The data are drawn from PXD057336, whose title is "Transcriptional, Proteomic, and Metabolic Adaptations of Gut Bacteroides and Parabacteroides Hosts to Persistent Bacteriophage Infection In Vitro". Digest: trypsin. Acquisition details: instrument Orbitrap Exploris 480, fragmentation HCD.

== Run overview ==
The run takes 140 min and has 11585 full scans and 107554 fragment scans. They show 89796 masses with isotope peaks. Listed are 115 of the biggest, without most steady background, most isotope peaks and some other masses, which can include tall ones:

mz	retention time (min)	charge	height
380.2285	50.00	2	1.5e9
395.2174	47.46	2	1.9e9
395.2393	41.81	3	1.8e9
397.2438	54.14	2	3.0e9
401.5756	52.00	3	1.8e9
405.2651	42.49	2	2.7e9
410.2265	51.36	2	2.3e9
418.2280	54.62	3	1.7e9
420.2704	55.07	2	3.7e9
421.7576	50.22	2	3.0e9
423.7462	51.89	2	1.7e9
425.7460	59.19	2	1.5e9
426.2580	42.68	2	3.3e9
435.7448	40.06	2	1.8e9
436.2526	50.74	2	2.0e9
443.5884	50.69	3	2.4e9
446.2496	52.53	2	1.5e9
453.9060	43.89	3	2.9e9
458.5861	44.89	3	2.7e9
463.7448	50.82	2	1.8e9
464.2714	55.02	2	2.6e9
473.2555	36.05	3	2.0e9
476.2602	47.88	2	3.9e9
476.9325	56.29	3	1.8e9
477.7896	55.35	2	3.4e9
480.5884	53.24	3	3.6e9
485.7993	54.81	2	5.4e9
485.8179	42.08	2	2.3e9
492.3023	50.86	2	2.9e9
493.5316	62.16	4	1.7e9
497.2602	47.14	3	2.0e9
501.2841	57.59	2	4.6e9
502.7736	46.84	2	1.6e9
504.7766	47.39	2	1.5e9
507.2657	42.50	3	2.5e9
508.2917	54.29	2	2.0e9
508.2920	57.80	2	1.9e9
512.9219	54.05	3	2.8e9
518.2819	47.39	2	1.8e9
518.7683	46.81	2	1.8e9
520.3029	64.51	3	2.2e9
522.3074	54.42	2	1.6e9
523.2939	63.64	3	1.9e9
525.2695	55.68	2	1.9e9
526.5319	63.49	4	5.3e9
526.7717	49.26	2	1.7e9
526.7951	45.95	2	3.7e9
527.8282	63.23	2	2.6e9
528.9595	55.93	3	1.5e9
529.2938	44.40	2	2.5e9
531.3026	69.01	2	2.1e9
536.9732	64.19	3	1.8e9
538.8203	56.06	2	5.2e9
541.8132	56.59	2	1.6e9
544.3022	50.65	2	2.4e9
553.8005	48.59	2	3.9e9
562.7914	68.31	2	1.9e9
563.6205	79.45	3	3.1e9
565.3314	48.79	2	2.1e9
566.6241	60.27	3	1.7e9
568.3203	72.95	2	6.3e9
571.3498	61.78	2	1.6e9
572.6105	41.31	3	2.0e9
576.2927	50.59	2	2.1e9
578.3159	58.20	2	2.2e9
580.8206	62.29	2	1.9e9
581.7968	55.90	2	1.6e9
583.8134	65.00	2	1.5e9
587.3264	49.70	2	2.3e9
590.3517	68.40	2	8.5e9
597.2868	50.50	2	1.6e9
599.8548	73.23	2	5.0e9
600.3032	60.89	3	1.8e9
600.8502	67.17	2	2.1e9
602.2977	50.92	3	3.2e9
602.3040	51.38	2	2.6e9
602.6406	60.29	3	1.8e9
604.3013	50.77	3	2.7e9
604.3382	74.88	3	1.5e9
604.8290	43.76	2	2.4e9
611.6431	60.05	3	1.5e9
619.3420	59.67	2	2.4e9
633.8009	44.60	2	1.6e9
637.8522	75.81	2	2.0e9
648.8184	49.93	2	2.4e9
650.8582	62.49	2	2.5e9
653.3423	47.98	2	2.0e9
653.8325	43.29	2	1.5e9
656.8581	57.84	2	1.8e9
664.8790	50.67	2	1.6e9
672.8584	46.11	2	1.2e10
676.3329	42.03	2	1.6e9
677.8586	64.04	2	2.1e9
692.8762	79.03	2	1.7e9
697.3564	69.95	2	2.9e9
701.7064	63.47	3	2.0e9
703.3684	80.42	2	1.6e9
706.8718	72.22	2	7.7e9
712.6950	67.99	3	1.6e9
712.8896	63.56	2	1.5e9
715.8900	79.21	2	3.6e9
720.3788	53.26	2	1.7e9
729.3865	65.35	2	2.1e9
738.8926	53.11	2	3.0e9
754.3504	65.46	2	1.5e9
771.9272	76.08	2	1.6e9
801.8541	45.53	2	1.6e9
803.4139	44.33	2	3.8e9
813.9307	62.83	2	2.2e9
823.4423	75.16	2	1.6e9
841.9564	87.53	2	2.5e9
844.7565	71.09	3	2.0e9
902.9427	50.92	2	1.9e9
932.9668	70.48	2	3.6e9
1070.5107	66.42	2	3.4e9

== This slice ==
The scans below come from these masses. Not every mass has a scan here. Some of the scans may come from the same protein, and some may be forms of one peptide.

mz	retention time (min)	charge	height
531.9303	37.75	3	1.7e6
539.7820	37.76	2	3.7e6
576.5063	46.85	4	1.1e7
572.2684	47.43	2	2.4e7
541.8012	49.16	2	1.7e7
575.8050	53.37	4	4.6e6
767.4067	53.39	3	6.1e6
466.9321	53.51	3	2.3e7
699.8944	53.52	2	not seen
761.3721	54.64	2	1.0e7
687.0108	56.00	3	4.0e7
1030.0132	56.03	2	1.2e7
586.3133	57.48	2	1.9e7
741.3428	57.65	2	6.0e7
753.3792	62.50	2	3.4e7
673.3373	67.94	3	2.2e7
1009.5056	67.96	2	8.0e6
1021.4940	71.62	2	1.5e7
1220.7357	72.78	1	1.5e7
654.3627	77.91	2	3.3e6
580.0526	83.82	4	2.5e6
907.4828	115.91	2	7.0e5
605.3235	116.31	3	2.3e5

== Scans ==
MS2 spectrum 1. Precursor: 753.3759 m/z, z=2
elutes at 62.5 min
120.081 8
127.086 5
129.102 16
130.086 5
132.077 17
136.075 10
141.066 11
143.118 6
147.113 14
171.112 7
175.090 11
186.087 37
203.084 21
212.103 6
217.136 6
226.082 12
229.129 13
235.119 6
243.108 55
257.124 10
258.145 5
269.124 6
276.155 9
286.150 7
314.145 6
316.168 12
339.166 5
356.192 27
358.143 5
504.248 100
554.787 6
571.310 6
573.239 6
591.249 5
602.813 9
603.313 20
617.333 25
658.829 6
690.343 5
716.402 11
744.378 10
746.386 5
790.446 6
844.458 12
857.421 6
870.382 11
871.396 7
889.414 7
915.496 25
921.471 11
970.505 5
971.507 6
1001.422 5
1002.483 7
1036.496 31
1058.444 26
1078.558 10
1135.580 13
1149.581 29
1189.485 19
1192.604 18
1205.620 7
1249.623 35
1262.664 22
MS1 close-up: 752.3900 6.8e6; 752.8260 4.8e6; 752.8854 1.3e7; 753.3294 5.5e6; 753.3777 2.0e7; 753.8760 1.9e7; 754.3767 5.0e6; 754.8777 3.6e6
Candidate: GGAAGGGYAQVLPMEK - high, 99%
What each peak is:
y1	147.11
y2	276.16
y4	504.25
y5	617.33
y6	716.40
y7	844.46
y8	915.50
y9	1078.56
y10	1135.58
y11	1192.60
y12	1249.62
b3	186.09
b4	257.12
b5	314.15
b8	591.25
b11	889.41
y1-H2O	129.10
y1-NH3	130.09
y2-H2O	258.15
b8-H2O	573.24
b11-H2O	871.40
a4	229.13
a5	286.15
int. AGGG	243.11
int. PME	358.14
immonium Y	136.08
Apparently also in the isolation window: AMIMGMSSEAGYEK/2 at m/z 752.83, with b2 203.08, b3 316.17, y8 870.38, y9 1001.42, y10 1058.44, y11 1189.49

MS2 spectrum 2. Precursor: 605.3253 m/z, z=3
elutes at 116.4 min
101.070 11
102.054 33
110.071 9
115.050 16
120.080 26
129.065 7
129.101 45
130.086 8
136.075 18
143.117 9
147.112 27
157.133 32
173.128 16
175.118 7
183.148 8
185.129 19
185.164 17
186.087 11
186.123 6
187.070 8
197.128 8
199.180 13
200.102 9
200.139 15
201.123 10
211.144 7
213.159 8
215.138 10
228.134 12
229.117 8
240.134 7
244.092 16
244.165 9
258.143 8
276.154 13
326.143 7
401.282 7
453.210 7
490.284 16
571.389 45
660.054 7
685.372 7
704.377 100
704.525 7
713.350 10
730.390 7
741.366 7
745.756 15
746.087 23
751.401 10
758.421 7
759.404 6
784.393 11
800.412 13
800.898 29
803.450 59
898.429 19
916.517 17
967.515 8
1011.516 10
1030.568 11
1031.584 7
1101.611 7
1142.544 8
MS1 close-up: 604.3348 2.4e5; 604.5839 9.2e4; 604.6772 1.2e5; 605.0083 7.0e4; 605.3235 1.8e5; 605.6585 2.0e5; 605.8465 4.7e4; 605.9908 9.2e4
Candidate: GGEGAVELANLVVDTIEK - high, 99%
What each peak is:
y1	147.11
y2	276.15
y4	490.28
y6	704.38
y7	803.45
y8	916.52
y9	1030.57
y10	1101.61
b2	115.05
b3	244.09
b8	713.35
b9	784.39
b10	898.43
b11	1011.52
y1-H2O	129.10
y1-NH3	130.09
y2-H2O	258.14
b6-H2O	453.21
int. GAV	228.13
immonium E	102.05

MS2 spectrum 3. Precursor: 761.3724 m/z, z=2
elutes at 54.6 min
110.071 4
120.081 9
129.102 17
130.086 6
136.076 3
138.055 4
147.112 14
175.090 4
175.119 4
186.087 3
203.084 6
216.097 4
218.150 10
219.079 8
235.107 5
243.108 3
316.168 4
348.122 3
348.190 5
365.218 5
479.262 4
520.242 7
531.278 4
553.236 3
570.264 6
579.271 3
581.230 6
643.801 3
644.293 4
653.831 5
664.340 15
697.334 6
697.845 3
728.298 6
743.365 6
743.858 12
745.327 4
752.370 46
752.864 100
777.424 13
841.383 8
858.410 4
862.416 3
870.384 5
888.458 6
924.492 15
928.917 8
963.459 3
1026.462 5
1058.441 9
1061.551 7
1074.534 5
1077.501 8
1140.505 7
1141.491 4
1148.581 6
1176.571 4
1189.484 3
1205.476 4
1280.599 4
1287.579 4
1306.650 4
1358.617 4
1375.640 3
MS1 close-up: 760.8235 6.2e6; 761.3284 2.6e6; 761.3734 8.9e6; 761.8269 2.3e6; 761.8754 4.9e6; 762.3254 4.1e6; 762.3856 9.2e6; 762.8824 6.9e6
Against scan 1, the neutral mass is about 15.99 Da heavier. Shared peaks include scan 1's b3 and y1. Moved by the same mass: scan 1's y4 to 520.24.
Candidate: GGAAGGGYAQVLPM(ox)EK - low, 60%
What each peak is:
y1	147.11
y4	520.24
b3	186.09
b15	1375.64
y1-H2O	129.10
y1-NH3	130.09
b15-NH3	1358.62
parent-H2O++	752.37
parent-NH3++	752.86
int. AGGG	243.11
immonium Y	136.08

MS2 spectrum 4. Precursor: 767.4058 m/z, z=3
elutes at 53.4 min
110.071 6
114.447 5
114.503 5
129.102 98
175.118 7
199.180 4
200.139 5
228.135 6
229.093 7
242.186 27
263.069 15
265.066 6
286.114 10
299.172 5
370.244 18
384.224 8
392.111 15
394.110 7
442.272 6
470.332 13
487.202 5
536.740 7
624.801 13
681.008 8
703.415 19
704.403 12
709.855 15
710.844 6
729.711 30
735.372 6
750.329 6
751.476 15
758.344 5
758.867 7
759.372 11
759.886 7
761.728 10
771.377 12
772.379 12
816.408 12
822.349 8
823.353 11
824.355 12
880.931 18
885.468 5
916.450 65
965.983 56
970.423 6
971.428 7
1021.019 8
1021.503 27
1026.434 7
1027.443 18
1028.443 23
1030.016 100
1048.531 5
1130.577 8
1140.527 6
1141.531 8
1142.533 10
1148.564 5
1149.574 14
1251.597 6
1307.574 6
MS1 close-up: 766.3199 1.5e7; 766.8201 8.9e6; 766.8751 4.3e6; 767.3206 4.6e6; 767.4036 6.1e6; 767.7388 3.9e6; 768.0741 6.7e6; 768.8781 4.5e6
Candidate: IKQVAENVGIPREEVENYGR - fairly high, 90%
What each peak is:
y1	175.12
y10++	624.80
y12++	709.86
y14++	816.41
y15++	880.93
y16++	916.45
y17++	965.98
y18++	1030.02
y19+++	729.71
b2	242.19
b3	370.24
y18-NH3++	1021.50
parent-NH3+++	761.73
int. QV-CO	200.14
int. QV	228.14
int. QVA	299.17
int. NVGI	384.22
int. EEVE	487.20

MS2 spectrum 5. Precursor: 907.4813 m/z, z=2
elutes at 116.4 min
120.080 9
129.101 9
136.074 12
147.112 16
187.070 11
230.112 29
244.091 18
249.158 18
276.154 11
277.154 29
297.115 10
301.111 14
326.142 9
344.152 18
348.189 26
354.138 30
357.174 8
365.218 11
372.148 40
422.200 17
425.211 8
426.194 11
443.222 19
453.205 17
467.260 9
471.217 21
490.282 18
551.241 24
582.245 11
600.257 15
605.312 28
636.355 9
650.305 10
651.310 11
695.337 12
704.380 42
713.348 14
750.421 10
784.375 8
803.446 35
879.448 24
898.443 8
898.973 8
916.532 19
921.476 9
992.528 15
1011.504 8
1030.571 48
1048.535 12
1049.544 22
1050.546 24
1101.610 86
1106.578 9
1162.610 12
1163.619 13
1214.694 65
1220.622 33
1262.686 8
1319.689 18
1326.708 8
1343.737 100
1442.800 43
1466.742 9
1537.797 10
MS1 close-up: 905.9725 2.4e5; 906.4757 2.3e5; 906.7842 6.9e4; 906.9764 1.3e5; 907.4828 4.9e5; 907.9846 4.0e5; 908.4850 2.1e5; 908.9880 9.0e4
Same neutral mass as scan 2, at another charge and at about the same time. Recurring here: scan 2's y1, y2, y4, y6, y7, y8, y9 and y10.
Candidate: GGEGAVELANLVVDTIEK - high, 99%
What each peak is:
y1	147.11
y2	276.15
y4	490.28
y5	605.31
y6	704.38
y7	803.45
y8	916.53
y9	1030.57
y10	1101.61
y11	1214.69
y12	1343.74
y13	1442.80
b3	244.09
b4	301.11
b5	372.15
b6	471.22
b7	600.26
b8	713.35
b9	784.38
b11	1011.50
y1-H2O	129.10
y12-NH3	1326.71
b5-H2O	354.14
b6-H2O	453.21
b7-H2O	582.25
b8-H2O	695.34
a5	344.15
a6	443.22
parent-NH3++	898.97
int. GE	187.07
int. EGAV	357.17

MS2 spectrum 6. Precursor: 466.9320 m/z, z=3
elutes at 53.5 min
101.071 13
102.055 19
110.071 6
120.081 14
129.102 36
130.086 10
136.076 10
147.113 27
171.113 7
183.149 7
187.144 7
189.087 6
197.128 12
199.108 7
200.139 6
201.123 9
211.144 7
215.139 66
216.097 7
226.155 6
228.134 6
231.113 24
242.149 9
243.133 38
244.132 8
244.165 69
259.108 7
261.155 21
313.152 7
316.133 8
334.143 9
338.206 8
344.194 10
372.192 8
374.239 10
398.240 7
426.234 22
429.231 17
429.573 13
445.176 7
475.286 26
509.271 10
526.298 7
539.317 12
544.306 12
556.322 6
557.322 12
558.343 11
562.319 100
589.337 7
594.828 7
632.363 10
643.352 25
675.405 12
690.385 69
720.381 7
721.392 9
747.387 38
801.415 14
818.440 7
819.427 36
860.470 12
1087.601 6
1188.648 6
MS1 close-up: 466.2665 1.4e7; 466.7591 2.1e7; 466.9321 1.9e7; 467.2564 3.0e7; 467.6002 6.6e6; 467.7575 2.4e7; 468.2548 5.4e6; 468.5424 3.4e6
Candidate: IPTNLIDEEKVK - high, 99%
What each peak is:
y1	147.11
y5	632.36
y6	747.39
y7	860.47
y9	1087.60
y9++	544.31
y10	1188.65
y10++	594.83
y11++	643.35
b2	211.14
b4	426.23
b5	539.32
y1-H2O	129.10
y1-NH3	130.09
a2	183.15
a4	398.24
immonium E	102.06

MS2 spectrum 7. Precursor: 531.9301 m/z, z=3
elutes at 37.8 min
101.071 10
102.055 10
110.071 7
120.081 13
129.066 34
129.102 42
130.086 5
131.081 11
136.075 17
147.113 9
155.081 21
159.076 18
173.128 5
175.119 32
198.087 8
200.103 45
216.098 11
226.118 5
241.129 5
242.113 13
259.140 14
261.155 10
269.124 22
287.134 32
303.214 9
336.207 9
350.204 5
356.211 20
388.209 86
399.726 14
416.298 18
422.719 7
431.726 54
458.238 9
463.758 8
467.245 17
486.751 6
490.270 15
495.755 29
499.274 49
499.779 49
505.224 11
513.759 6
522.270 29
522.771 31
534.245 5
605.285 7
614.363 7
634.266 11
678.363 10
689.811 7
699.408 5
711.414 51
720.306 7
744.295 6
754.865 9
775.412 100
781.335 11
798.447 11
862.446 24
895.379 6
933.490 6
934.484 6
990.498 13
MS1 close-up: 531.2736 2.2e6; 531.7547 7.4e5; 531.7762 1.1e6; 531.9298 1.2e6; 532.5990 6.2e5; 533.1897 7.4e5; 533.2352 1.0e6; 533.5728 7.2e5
Candidate: IFNNDGELIWMNK - fairly high, 90%
What each peak is:
y1	147.11
y2++	131.08
y7	933.49
y7++	467.25
y8	990.50
y8++	495.76
b2	261.16
y1-H2O	129.10
y1-NH3	130.09
y7-H2O++	458.24
y8-H2O++	486.75
immonium E	102.06
immonium F	120.08

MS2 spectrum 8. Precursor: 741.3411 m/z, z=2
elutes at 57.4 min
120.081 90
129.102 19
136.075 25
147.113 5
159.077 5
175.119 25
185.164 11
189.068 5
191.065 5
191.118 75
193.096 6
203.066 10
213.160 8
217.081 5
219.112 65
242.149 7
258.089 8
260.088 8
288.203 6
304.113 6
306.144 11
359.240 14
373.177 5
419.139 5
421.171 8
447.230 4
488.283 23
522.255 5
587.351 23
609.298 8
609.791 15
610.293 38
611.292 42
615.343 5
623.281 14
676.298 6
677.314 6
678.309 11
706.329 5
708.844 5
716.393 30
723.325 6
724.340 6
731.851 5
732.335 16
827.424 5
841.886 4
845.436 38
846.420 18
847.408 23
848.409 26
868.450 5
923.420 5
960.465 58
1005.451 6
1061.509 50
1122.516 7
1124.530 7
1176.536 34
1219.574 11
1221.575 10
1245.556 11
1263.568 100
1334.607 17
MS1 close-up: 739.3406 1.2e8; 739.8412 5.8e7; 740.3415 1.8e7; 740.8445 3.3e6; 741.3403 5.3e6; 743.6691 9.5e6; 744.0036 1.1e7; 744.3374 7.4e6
Candidate: FASDTDEEVEAIR - high, 99%
What each peak is:
y1	175.12
y2	288.20
y3	359.24
y4	488.28
y5	587.35
y6	716.39
y7	845.44
y8	960.47
y9	1061.51
y10	1176.54
y11	1263.57
y12	1334.61
b2	219.11
b3	306.14
b4	421.17
y7-H2O	827.42
y9-H2O++	522.26
y11-H2O	1245.56
y11-H2O++	623.28
a2	191.12
parent-H2O++	732.34
int. AS	159.08
int. SD	203.07
int. DT	217.08
int. SDT	304.11
int. SDTD	419.14
immonium F	120.08

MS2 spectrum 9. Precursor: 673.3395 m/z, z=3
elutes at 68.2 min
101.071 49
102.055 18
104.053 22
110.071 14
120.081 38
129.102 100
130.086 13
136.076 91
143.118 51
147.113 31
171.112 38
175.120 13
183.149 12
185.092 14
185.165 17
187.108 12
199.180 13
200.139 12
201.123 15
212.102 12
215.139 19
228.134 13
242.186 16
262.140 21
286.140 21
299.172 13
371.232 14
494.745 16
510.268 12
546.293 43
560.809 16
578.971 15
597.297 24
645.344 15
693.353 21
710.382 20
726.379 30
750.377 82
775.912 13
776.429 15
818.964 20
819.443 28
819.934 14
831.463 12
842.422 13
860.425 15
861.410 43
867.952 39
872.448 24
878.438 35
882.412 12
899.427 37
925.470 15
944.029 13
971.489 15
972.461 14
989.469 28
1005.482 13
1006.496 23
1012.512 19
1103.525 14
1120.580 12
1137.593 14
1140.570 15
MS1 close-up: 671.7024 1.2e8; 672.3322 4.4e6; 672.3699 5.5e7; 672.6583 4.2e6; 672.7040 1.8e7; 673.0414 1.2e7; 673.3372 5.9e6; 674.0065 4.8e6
Candidate: IKEPNMEGLQQGFGNLDK - high, 99%
What each peak is:
y1	147.11
y2	262.14
y5	546.29
y6	693.35
y7	750.38
y8	878.44
y9	1006.50
b2	242.19
b3	371.23
b8	899.43
b9	1012.51
b10	1140.57
y1-H2O	129.10
y1-NH3	130.09
y8-H2O	860.43
y8-NH3	861.41
y9-NH3	989.47
y9-H2O++	494.75
b8-NH3	882.41
int. GLQ	299.17
immonium Q	101.07
immonium E	102.06
immonium M	104.05
immonium F	120.08

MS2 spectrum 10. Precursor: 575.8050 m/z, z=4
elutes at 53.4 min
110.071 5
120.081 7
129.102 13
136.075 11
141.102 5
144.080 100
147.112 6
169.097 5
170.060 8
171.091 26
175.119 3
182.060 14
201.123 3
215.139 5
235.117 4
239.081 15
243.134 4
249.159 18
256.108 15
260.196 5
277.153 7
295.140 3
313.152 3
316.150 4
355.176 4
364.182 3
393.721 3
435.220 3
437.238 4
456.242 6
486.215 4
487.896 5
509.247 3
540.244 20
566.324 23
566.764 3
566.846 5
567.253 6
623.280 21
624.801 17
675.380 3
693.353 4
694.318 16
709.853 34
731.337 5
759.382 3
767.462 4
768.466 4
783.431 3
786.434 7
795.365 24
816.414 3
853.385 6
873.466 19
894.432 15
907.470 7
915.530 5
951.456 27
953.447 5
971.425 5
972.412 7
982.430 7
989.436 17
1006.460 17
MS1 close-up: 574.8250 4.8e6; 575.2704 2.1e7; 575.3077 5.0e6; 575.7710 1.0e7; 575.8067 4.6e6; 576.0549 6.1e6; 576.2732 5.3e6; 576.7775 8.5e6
Same neutral mass as scan 4, at another charge and at about the same time. Recurring here: that scan's y1, y10++, y12++ and y14++.
Candidate: IKQVAENVGIPREEVENYGR - fairly high, 90%
What each peak is:
y1	175.12
y4	509.25
y10++	624.80
y12++	709.85
y13++	759.38
y14++	816.41
b7	783.43
b11-H2O++	566.32
immonium Y	136.08

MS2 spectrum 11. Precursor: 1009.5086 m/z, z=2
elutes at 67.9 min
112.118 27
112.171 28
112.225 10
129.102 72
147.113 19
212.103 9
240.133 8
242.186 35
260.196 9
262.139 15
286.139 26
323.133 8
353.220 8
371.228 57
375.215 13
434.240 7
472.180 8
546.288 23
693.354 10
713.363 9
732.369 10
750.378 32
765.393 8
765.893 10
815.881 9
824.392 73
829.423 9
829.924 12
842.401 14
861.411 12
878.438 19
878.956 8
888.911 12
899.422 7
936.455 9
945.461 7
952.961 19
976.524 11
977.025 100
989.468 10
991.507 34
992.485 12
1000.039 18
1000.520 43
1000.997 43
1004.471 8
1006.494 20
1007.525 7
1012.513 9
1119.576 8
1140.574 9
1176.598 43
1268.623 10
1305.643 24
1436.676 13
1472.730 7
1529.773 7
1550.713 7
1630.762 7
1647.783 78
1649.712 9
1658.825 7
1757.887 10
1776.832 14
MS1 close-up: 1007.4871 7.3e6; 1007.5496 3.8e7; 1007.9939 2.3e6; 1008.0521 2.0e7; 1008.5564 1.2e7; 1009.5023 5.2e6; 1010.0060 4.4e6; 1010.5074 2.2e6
The same neutral mass as scan 9, in a different charge state and at about the same time. Recurring here: scan 9's b10, y1, y2, y5, y6, y7, y8 and y9.
Candidate: IKEPNMEGLQQGFGNLDK - high, 99%
What each peak is:
y1	147.11
y2	262.14
y5	546.29
y6	693.35
y7	750.38
y8	878.44
y9	1006.49
y10	1119.58
y11	1176.60
y12	1305.64
y13	1436.68
y14	1550.71
y15	1647.78
y15++	824.39
y16	1776.83
y16++	888.91
y17++	952.96
b2	242.19
b3	371.23
b6	713.36
b7	842.40
b8	899.42
b9	1012.51
b10	1140.57
b11	1268.62
b13	1472.73
b17++	936.46
y1-H2O	129.10
y7-H2O	732.37
y8-NH3	861.41
y9-NH3	989.47
y15-NH3	1630.76
y15-NH3++	815.88
b3-H2O	353.22
parent-NH3++	1001.00
int. PN	212.10

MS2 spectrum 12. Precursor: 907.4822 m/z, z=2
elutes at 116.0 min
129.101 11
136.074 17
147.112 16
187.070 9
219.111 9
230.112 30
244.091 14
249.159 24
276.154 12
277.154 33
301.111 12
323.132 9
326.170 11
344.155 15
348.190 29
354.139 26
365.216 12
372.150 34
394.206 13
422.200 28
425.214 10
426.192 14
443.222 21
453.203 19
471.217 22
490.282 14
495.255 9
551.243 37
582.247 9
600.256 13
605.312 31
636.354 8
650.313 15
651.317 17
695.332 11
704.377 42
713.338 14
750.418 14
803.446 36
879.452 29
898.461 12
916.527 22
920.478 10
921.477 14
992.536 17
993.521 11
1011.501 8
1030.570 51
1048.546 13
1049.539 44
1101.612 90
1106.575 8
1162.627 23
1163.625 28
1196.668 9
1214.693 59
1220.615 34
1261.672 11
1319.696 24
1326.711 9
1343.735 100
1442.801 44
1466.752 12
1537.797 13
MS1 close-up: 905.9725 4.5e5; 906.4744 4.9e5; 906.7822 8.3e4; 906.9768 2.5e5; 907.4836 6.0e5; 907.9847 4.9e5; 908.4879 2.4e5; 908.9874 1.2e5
The same precursor as scan 5 and at about the same time. Recurring here: scan 5's y6, y7, y8, y9, y10, y11, y12 and y13.
Candidate: GGEGAVELANLVVDTIEK - high, 99%
What each peak is:
y1	147.11
y2	276.15
y4	490.28
y5	605.31
y6	704.38
y7	803.45
y8	916.53
y9	1030.57
y10	1101.61
y11	1214.69
y12	1343.74
y13	1442.80
b3	244.09
b4	301.11
b5	372.15
b6	471.22
b7	600.26
b8	713.34
b11	1011.50
y1-H2O	129.10
y11-H2O	1196.67
y12-NH3	1326.71
b5-H2O	354.14
b6-H2O	453.20
b7-H2O	582.25
b8-H2O	695.33
a5	344.16
a6	443.22
parent-H2O++	898.46
int. GE	187.07

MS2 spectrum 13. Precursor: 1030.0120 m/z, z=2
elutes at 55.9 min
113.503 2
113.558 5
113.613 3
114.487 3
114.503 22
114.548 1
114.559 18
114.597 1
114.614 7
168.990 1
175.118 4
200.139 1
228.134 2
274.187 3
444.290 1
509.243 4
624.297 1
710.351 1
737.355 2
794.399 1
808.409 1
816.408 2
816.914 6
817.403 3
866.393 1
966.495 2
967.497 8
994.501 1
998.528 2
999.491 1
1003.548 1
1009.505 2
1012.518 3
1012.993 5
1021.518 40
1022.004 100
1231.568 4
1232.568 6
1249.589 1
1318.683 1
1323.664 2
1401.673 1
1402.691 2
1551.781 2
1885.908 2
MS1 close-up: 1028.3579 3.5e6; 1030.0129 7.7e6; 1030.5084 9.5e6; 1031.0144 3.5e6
Against scan 10, this peptide measures about 241.18 Da lighter. The peaks in common include that scan's y1, y4 and y14++.
Candidate: QVAENVGIPREEVENYGR - fairly high, 90%
What each peak is:
y1	175.12
y4	509.24
y6	737.36
y7	866.39
y14++	816.41
b2	228.13
y10-NH3	1231.57
y12-NH3	1401.67
b6-NH3	624.30
b8-NH3	794.40
a2	200.14

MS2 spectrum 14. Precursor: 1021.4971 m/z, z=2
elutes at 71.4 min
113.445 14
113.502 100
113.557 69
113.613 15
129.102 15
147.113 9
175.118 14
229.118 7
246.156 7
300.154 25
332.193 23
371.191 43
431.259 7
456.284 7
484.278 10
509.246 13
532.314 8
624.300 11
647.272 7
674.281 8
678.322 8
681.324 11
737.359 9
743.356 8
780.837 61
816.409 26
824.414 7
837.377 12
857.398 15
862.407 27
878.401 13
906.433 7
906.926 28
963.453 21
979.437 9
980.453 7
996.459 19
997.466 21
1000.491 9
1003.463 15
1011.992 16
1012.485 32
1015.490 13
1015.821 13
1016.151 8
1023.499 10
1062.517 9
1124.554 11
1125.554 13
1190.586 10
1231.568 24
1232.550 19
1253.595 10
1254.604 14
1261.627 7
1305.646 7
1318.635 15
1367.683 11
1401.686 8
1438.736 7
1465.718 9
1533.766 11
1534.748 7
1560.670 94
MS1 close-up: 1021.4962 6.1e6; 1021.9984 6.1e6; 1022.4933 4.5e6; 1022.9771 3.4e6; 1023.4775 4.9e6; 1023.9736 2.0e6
Candidate: Q(-nh3)VAENVGIPREEVENYGR - very low, 35%
What each peak is:
y1	175.12
y4	509.25
y6	737.36
y14++	816.41
b6	624.30
b7	681.32
b12	1305.65
b14	1533.77
b15++	824.41
y10-NH3	1231.57
y12-NH3	1401.69
parent-H2O++	1012.49

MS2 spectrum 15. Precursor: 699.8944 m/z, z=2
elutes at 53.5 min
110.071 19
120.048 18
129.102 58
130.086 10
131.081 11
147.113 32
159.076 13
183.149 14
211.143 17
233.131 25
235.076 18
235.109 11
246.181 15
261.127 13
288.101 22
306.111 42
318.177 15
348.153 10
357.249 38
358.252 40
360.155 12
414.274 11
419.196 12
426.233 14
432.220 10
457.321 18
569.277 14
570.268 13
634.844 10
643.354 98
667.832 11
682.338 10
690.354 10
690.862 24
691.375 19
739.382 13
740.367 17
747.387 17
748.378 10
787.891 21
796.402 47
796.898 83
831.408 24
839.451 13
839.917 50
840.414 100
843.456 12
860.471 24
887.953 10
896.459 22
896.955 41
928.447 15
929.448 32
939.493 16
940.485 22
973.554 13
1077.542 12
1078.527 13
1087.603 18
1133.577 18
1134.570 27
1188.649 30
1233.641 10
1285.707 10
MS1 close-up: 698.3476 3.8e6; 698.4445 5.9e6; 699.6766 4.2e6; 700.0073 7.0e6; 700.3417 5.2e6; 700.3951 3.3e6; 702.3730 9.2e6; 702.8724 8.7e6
The same neutral mass as scan 6, at another charge and at about the same time. Shared peaks include that scan's b2, b4, y1, y6, y7, y9, y10 and y11++.
Candidate: IPTNLIDEEKVK - high, 99%
What each peak is:
y1	147.11
y2	246.18
y6	747.39
y7	860.47
y8	973.55
y9	1087.60
y10	1188.65
y11	1285.71
y11++	643.35
b2	211.14
b4	426.23
y1-H2O	129.10
y1-NH3	130.09
y3-NH3	357.25
y11-NH3++	634.84
a2	183.15
parent-NH3++	691.38
Apparently also in the isolation window: ASM(ox)ISPDFVGHTVAVHNGNK/3 at m/z 699.68, with b2 159.08, b3 306.11, y3 318.18, b4 419.20, y4 432.22, y5 569.28, y7 739.38, y9 939.49, y11 1133.58

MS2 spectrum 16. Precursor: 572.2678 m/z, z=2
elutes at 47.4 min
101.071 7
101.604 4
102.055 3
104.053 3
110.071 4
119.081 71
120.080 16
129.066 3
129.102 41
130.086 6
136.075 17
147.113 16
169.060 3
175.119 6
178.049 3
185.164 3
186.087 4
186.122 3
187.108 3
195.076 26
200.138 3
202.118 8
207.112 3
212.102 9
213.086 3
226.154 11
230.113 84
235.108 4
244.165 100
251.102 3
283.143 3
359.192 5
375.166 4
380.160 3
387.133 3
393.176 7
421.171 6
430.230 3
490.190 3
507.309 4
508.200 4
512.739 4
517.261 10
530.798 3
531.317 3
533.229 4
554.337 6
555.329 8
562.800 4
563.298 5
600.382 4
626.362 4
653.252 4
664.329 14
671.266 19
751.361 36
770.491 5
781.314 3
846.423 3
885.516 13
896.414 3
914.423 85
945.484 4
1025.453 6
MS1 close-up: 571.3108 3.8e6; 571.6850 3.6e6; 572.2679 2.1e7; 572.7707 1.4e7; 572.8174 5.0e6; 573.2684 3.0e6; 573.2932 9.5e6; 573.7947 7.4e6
Candidate: TQYSFSADPK - high, 99%
What each peak is:
y1	147.11
y2	244.17
y3	359.19
y4	430.23
y5	517.26
y6	664.33
y7	751.36
y8	914.42
b2	230.11
b3	393.18
y1-H2O	129.10
y1-NH3	130.09
y2-H2O	226.15
y8-H2O	896.41
y9-NH3	1025.45
y9-H2O++	512.74
b2-H2O	212.10
b2-NH3	213.09
b3-H2O	375.17
a2	202.12
int. SF-CO	207.11
int. SF	235.11
int. YS	251.10
int. FSAD	421.17
immonium Q	101.07
immonium F	120.08
immonium Y	136.08

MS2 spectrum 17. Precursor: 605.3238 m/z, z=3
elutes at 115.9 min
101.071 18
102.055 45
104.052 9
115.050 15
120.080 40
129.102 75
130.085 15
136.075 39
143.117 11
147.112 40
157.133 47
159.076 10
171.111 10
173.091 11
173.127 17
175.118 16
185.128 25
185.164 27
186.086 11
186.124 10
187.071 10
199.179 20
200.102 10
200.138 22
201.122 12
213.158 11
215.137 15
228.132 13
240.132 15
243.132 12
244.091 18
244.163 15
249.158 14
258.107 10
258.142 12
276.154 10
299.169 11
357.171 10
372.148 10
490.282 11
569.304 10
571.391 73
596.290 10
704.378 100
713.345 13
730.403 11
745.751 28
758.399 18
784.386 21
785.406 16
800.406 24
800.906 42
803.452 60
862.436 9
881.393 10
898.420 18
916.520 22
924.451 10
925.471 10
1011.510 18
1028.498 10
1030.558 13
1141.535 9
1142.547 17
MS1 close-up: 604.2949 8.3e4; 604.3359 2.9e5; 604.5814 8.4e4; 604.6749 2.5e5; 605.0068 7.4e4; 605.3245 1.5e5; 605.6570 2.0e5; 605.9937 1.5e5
The same neutral mass as scan 12, at another charge and at about the same time. Shared peaks include scan 12's b11, y1, y2, y4, y6, y7, y8 and y9.
Candidate: GGEGAVELANLVVDTIEK - high, 99%
What each peak is:
y1	147.11
y2	276.15
y4	490.28
y6	704.38
y7	803.45
y8	916.52
y9	1030.56
b2	115.05
b3	244.09
b5	372.15
b8	713.35
b9	784.39
b10	898.42
b11	1011.51
y1-H2O	129.10
y1-NH3	130.09
y2-H2O	258.14
b10-NH3	881.39
int. GAV	228.13
int. EGA	258.11
int. LAN	299.17
immonium E	102.06

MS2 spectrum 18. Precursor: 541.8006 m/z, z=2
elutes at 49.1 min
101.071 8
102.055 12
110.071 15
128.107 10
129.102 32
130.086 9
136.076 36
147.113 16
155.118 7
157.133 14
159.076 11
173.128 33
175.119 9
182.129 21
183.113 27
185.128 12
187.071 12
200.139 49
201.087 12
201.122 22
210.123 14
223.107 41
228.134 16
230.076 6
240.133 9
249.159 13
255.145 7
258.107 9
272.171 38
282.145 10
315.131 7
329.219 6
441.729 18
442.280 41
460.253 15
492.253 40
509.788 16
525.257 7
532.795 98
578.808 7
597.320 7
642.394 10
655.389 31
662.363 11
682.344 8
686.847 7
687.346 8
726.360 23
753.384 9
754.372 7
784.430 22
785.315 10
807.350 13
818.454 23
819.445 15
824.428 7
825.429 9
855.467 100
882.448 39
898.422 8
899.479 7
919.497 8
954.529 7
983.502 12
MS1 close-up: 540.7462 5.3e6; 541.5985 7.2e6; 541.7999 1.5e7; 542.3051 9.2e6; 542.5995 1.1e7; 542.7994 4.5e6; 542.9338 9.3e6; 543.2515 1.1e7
Candidate: QVAENVGIPR - high, 99%
What each peak is:
y1	175.12
y2	272.17
y4	442.28
y6	655.39
y7	784.43
y8	855.47
y9	954.53
b2	228.13
y2-NH3	255.15
b2-H2O	210.12
b3-NH3	282.15
a1	101.07
a2	200.14
parent-H2O++	532.80
int. AEN	315.13
immonium E	102.06

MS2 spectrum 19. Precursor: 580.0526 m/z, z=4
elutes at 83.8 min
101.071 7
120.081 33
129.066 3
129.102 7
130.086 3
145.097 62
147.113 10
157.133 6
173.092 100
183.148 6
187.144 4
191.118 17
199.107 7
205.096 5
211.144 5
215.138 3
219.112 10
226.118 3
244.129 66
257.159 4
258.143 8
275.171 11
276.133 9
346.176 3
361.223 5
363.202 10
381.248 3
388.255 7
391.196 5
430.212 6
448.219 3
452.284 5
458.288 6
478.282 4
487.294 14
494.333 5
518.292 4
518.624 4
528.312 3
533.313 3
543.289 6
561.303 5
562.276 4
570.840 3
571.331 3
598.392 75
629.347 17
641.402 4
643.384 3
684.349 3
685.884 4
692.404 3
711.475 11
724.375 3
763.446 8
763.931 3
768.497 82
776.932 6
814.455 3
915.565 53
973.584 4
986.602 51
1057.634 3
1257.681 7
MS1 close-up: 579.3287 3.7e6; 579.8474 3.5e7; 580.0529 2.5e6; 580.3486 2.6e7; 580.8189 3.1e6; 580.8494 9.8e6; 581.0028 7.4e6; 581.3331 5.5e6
Candidate: not identified
A peptide near this m/z would explain some peaks: TAAFGLPLIQK/2 at m/z 579.85, with y1 147.11, b2 173.09, b3 244.13, y2 275.17, y3 388.26, b4 391.20, b5 448.22, b6 561.30, y5 598.39, y6 711.48, y7 768.50, y8 915.57, y9 986.60, y10 1057.63

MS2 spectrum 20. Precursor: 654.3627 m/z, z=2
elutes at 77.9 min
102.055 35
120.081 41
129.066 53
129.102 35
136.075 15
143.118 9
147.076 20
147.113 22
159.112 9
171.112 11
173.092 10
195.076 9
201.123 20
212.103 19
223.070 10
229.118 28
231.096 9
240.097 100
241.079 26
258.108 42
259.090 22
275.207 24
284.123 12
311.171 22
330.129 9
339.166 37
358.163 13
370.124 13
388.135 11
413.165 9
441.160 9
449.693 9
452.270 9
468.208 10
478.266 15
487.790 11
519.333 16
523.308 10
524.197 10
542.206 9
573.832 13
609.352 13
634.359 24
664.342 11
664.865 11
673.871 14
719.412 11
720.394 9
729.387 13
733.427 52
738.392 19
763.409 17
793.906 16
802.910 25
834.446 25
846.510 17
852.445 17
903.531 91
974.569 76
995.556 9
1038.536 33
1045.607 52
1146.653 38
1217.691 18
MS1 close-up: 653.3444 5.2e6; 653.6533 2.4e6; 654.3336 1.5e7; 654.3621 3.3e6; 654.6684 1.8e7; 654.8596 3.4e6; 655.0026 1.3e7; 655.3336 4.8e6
Candidate: LGVGFAVNNAFAK - fairly high, 90%
What each peak is:
y1	147.11
y6	664.34
y7	763.41
y8	834.45
y10	1038.54
b2	171.11
y1-H2O	129.10
y2-NH3	201.12
a2	143.12
immonium F	120.08
Apparently also in the isolation window: EQVEEEATAAGIVDMIKK/3 at m/z 654.33, with b2 258.11, y2 275.21, y4 519.33, y5 634.36, y6 733.43, y7 846.51, y8 903.53, y9 974.57, y10 1045.61, y11 1146.65, y12 1217.69

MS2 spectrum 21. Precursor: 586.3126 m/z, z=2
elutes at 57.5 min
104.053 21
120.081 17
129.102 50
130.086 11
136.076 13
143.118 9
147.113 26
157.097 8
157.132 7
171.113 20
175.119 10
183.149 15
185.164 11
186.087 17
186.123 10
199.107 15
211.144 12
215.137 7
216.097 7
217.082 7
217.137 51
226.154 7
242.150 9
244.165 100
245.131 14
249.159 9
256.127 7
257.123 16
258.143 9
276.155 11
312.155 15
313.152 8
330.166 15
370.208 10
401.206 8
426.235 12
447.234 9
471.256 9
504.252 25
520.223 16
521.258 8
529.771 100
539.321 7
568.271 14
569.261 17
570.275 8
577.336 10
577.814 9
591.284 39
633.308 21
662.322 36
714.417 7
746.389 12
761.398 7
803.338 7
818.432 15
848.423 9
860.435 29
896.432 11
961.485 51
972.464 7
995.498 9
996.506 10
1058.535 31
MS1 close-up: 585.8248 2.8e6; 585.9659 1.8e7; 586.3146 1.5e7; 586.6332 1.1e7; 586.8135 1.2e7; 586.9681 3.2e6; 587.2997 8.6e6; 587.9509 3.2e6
Relative to scan 6, the neutral mass is about 227.16 Da lighter. Shared peaks include scan 6's b2, b4, b5 and y1. Shifted by that mass, divided by the ion's charge: scan 6's y6 to 520.22 (y4 here), y7 to 633.31 (y5 here), y9 to 860.44 (y7 here), y10 to 961.49 (y8 here), y11++ to 529.77 (y9++ here).
Candidate: IPTNLIDEEK - high, 99%
What each peak is:
y1	147.11
y2	276.16
y4	520.22
y5	633.31
y6	746.39
y7	860.44
y8	961.49
y9	1058.54
y9++	529.77
b2	211.14
b4	426.24
b5	539.32
y1-H2O	129.10
y1-NH3	130.09
y2-H2O	258.14
y9-NH3++	521.26
a2	183.15
int. PTN	313.15
Apparently also in the isolation window: MLAGKPYFSVASGGGTGR/3 at m/z 585.96, with y1 175.12, b2 245.13, y5 447.23, y6 504.25, y7 591.28, y8 662.32, b7 761.40, y10 848.42, b9 995.50

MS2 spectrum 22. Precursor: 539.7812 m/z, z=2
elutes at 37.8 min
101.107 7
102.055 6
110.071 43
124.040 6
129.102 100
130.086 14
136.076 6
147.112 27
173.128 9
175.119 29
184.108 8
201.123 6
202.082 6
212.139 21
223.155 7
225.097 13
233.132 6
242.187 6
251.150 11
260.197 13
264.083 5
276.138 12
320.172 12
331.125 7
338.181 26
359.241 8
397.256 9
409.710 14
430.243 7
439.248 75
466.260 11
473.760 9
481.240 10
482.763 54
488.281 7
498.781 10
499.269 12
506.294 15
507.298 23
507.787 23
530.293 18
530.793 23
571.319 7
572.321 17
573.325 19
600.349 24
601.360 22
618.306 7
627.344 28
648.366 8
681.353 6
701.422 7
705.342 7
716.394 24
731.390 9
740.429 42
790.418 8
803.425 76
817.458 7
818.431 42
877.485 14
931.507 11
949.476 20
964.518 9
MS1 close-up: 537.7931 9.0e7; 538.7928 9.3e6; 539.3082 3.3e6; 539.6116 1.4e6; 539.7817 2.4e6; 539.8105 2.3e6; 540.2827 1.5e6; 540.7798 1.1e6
Candidate: M(ox)KSDIEIAR - high, 99%
What each peak is:
y1	175.12
y3	359.24
y4	488.28
y5	601.36
y6	716.39
y7	803.43
y8	931.51
y8++	466.26
b2	276.14
b2-CH4SO	212.14
immonium K	101.11
immonium E	102.06
Apparently also in the isolation window: ISHLTEHLK/2 at m/z 539.31, with y1 147.11, b2 201.12, y2 260.20, b3 338.18, y3 397.26, y5 627.34, b6 681.35, y6 740.43, y7 877.49, y8 964.52

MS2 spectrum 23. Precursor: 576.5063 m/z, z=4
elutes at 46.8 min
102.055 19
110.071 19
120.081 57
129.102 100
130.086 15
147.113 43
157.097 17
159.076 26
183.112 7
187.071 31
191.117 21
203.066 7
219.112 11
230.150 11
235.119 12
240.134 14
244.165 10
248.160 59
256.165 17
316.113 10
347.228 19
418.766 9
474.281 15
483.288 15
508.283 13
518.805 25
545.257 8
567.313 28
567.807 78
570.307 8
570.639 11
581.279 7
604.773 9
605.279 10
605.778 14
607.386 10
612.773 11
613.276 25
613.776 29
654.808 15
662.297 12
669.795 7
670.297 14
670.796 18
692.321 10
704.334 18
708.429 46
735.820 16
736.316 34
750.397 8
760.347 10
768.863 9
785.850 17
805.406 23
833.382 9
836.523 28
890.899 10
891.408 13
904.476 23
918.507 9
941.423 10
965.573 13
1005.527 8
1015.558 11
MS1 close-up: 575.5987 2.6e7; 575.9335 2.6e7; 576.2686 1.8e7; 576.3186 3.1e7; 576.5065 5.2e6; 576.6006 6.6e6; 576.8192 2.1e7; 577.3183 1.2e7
Candidate: FASDTDEEVEAIRHHC(cam)EEK as its M+1 isotope - fairly high, 90%
What each peak is:
y1	147.11
y10++	654.81
y12++	768.86
y13++	833.38
y14++	890.90
y15++	941.42
b2	219.11
y1-H2O	129.10
y1-NH3	130.09
y9-H2O++	581.28
y12-NH3++	760.35
a2	191.12
immonium E	102.06
immonium H	110.07
immonium F	120.08
y14++ isotope	891.41

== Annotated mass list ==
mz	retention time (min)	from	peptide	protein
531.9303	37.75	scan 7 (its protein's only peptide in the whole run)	IFNNDGELIWMNK	Phospholipase D family protein (A0A921LK63) (rests on one peptide)
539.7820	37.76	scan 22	M(ox)KSDIEIAR	fhs
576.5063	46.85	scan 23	FASDTDEEVEAIRHHC(cam)EEK as its M+1 isotope	fhs
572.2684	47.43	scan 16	TQYSFSADPK	fhs
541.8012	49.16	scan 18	QVAENVGIPR	fhs
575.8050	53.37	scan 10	IKQVAENVGIPREEVENYGR	fhs
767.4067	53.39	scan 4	IKQVAENVGIPREEVENYGR	fhs
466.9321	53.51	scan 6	IPTNLIDEEKVK	fhs
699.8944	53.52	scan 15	IPTNLIDEEKVK	fhs
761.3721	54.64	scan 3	GGAAGGGYAQVLPM(ox)EK (uncertain)	fhs, if the peptide is right
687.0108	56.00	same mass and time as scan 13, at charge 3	QVAENVGIPREEVENYGR	fhs
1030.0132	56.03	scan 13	QVAENVGIPREEVENYGR	fhs
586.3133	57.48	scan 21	IPTNLIDEEK	fhs
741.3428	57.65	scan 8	FASDTDEEVEAIR	fhs
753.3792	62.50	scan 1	GGAAGGGYAQVLPMEK	fhs
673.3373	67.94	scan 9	IKEPNMEGLQQGFGNLDK	fhs
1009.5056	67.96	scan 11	IKEPNMEGLQQGFGNLDK	fhs
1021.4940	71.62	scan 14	Q(-nh3)VAENVGIPREEVENYGR (only a guess)	fhs, if the peptide is right
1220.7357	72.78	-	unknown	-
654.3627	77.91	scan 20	LGVGFAVNNAFAK	fhs
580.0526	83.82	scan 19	unknown	-
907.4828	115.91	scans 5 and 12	GGEGAVELANLVVDTIEK	a variant or close relative of fhs
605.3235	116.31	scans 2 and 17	GGEGAVELANLVVDTIEK	a variant or close relative of fhs

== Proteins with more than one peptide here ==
- Scans 1, 2, 4, 5, 6, 8, 9, 10, 11, 12, 13, 15, 16, 17, 18, 20, 21, 22 and 23: 13 peptides of Formate--tetrahydrofolate ligase (fhs, A0AB37MEQ1, Bacteroides intestinalis) or of its close relatives. Scans 3 and 14 may belong here too.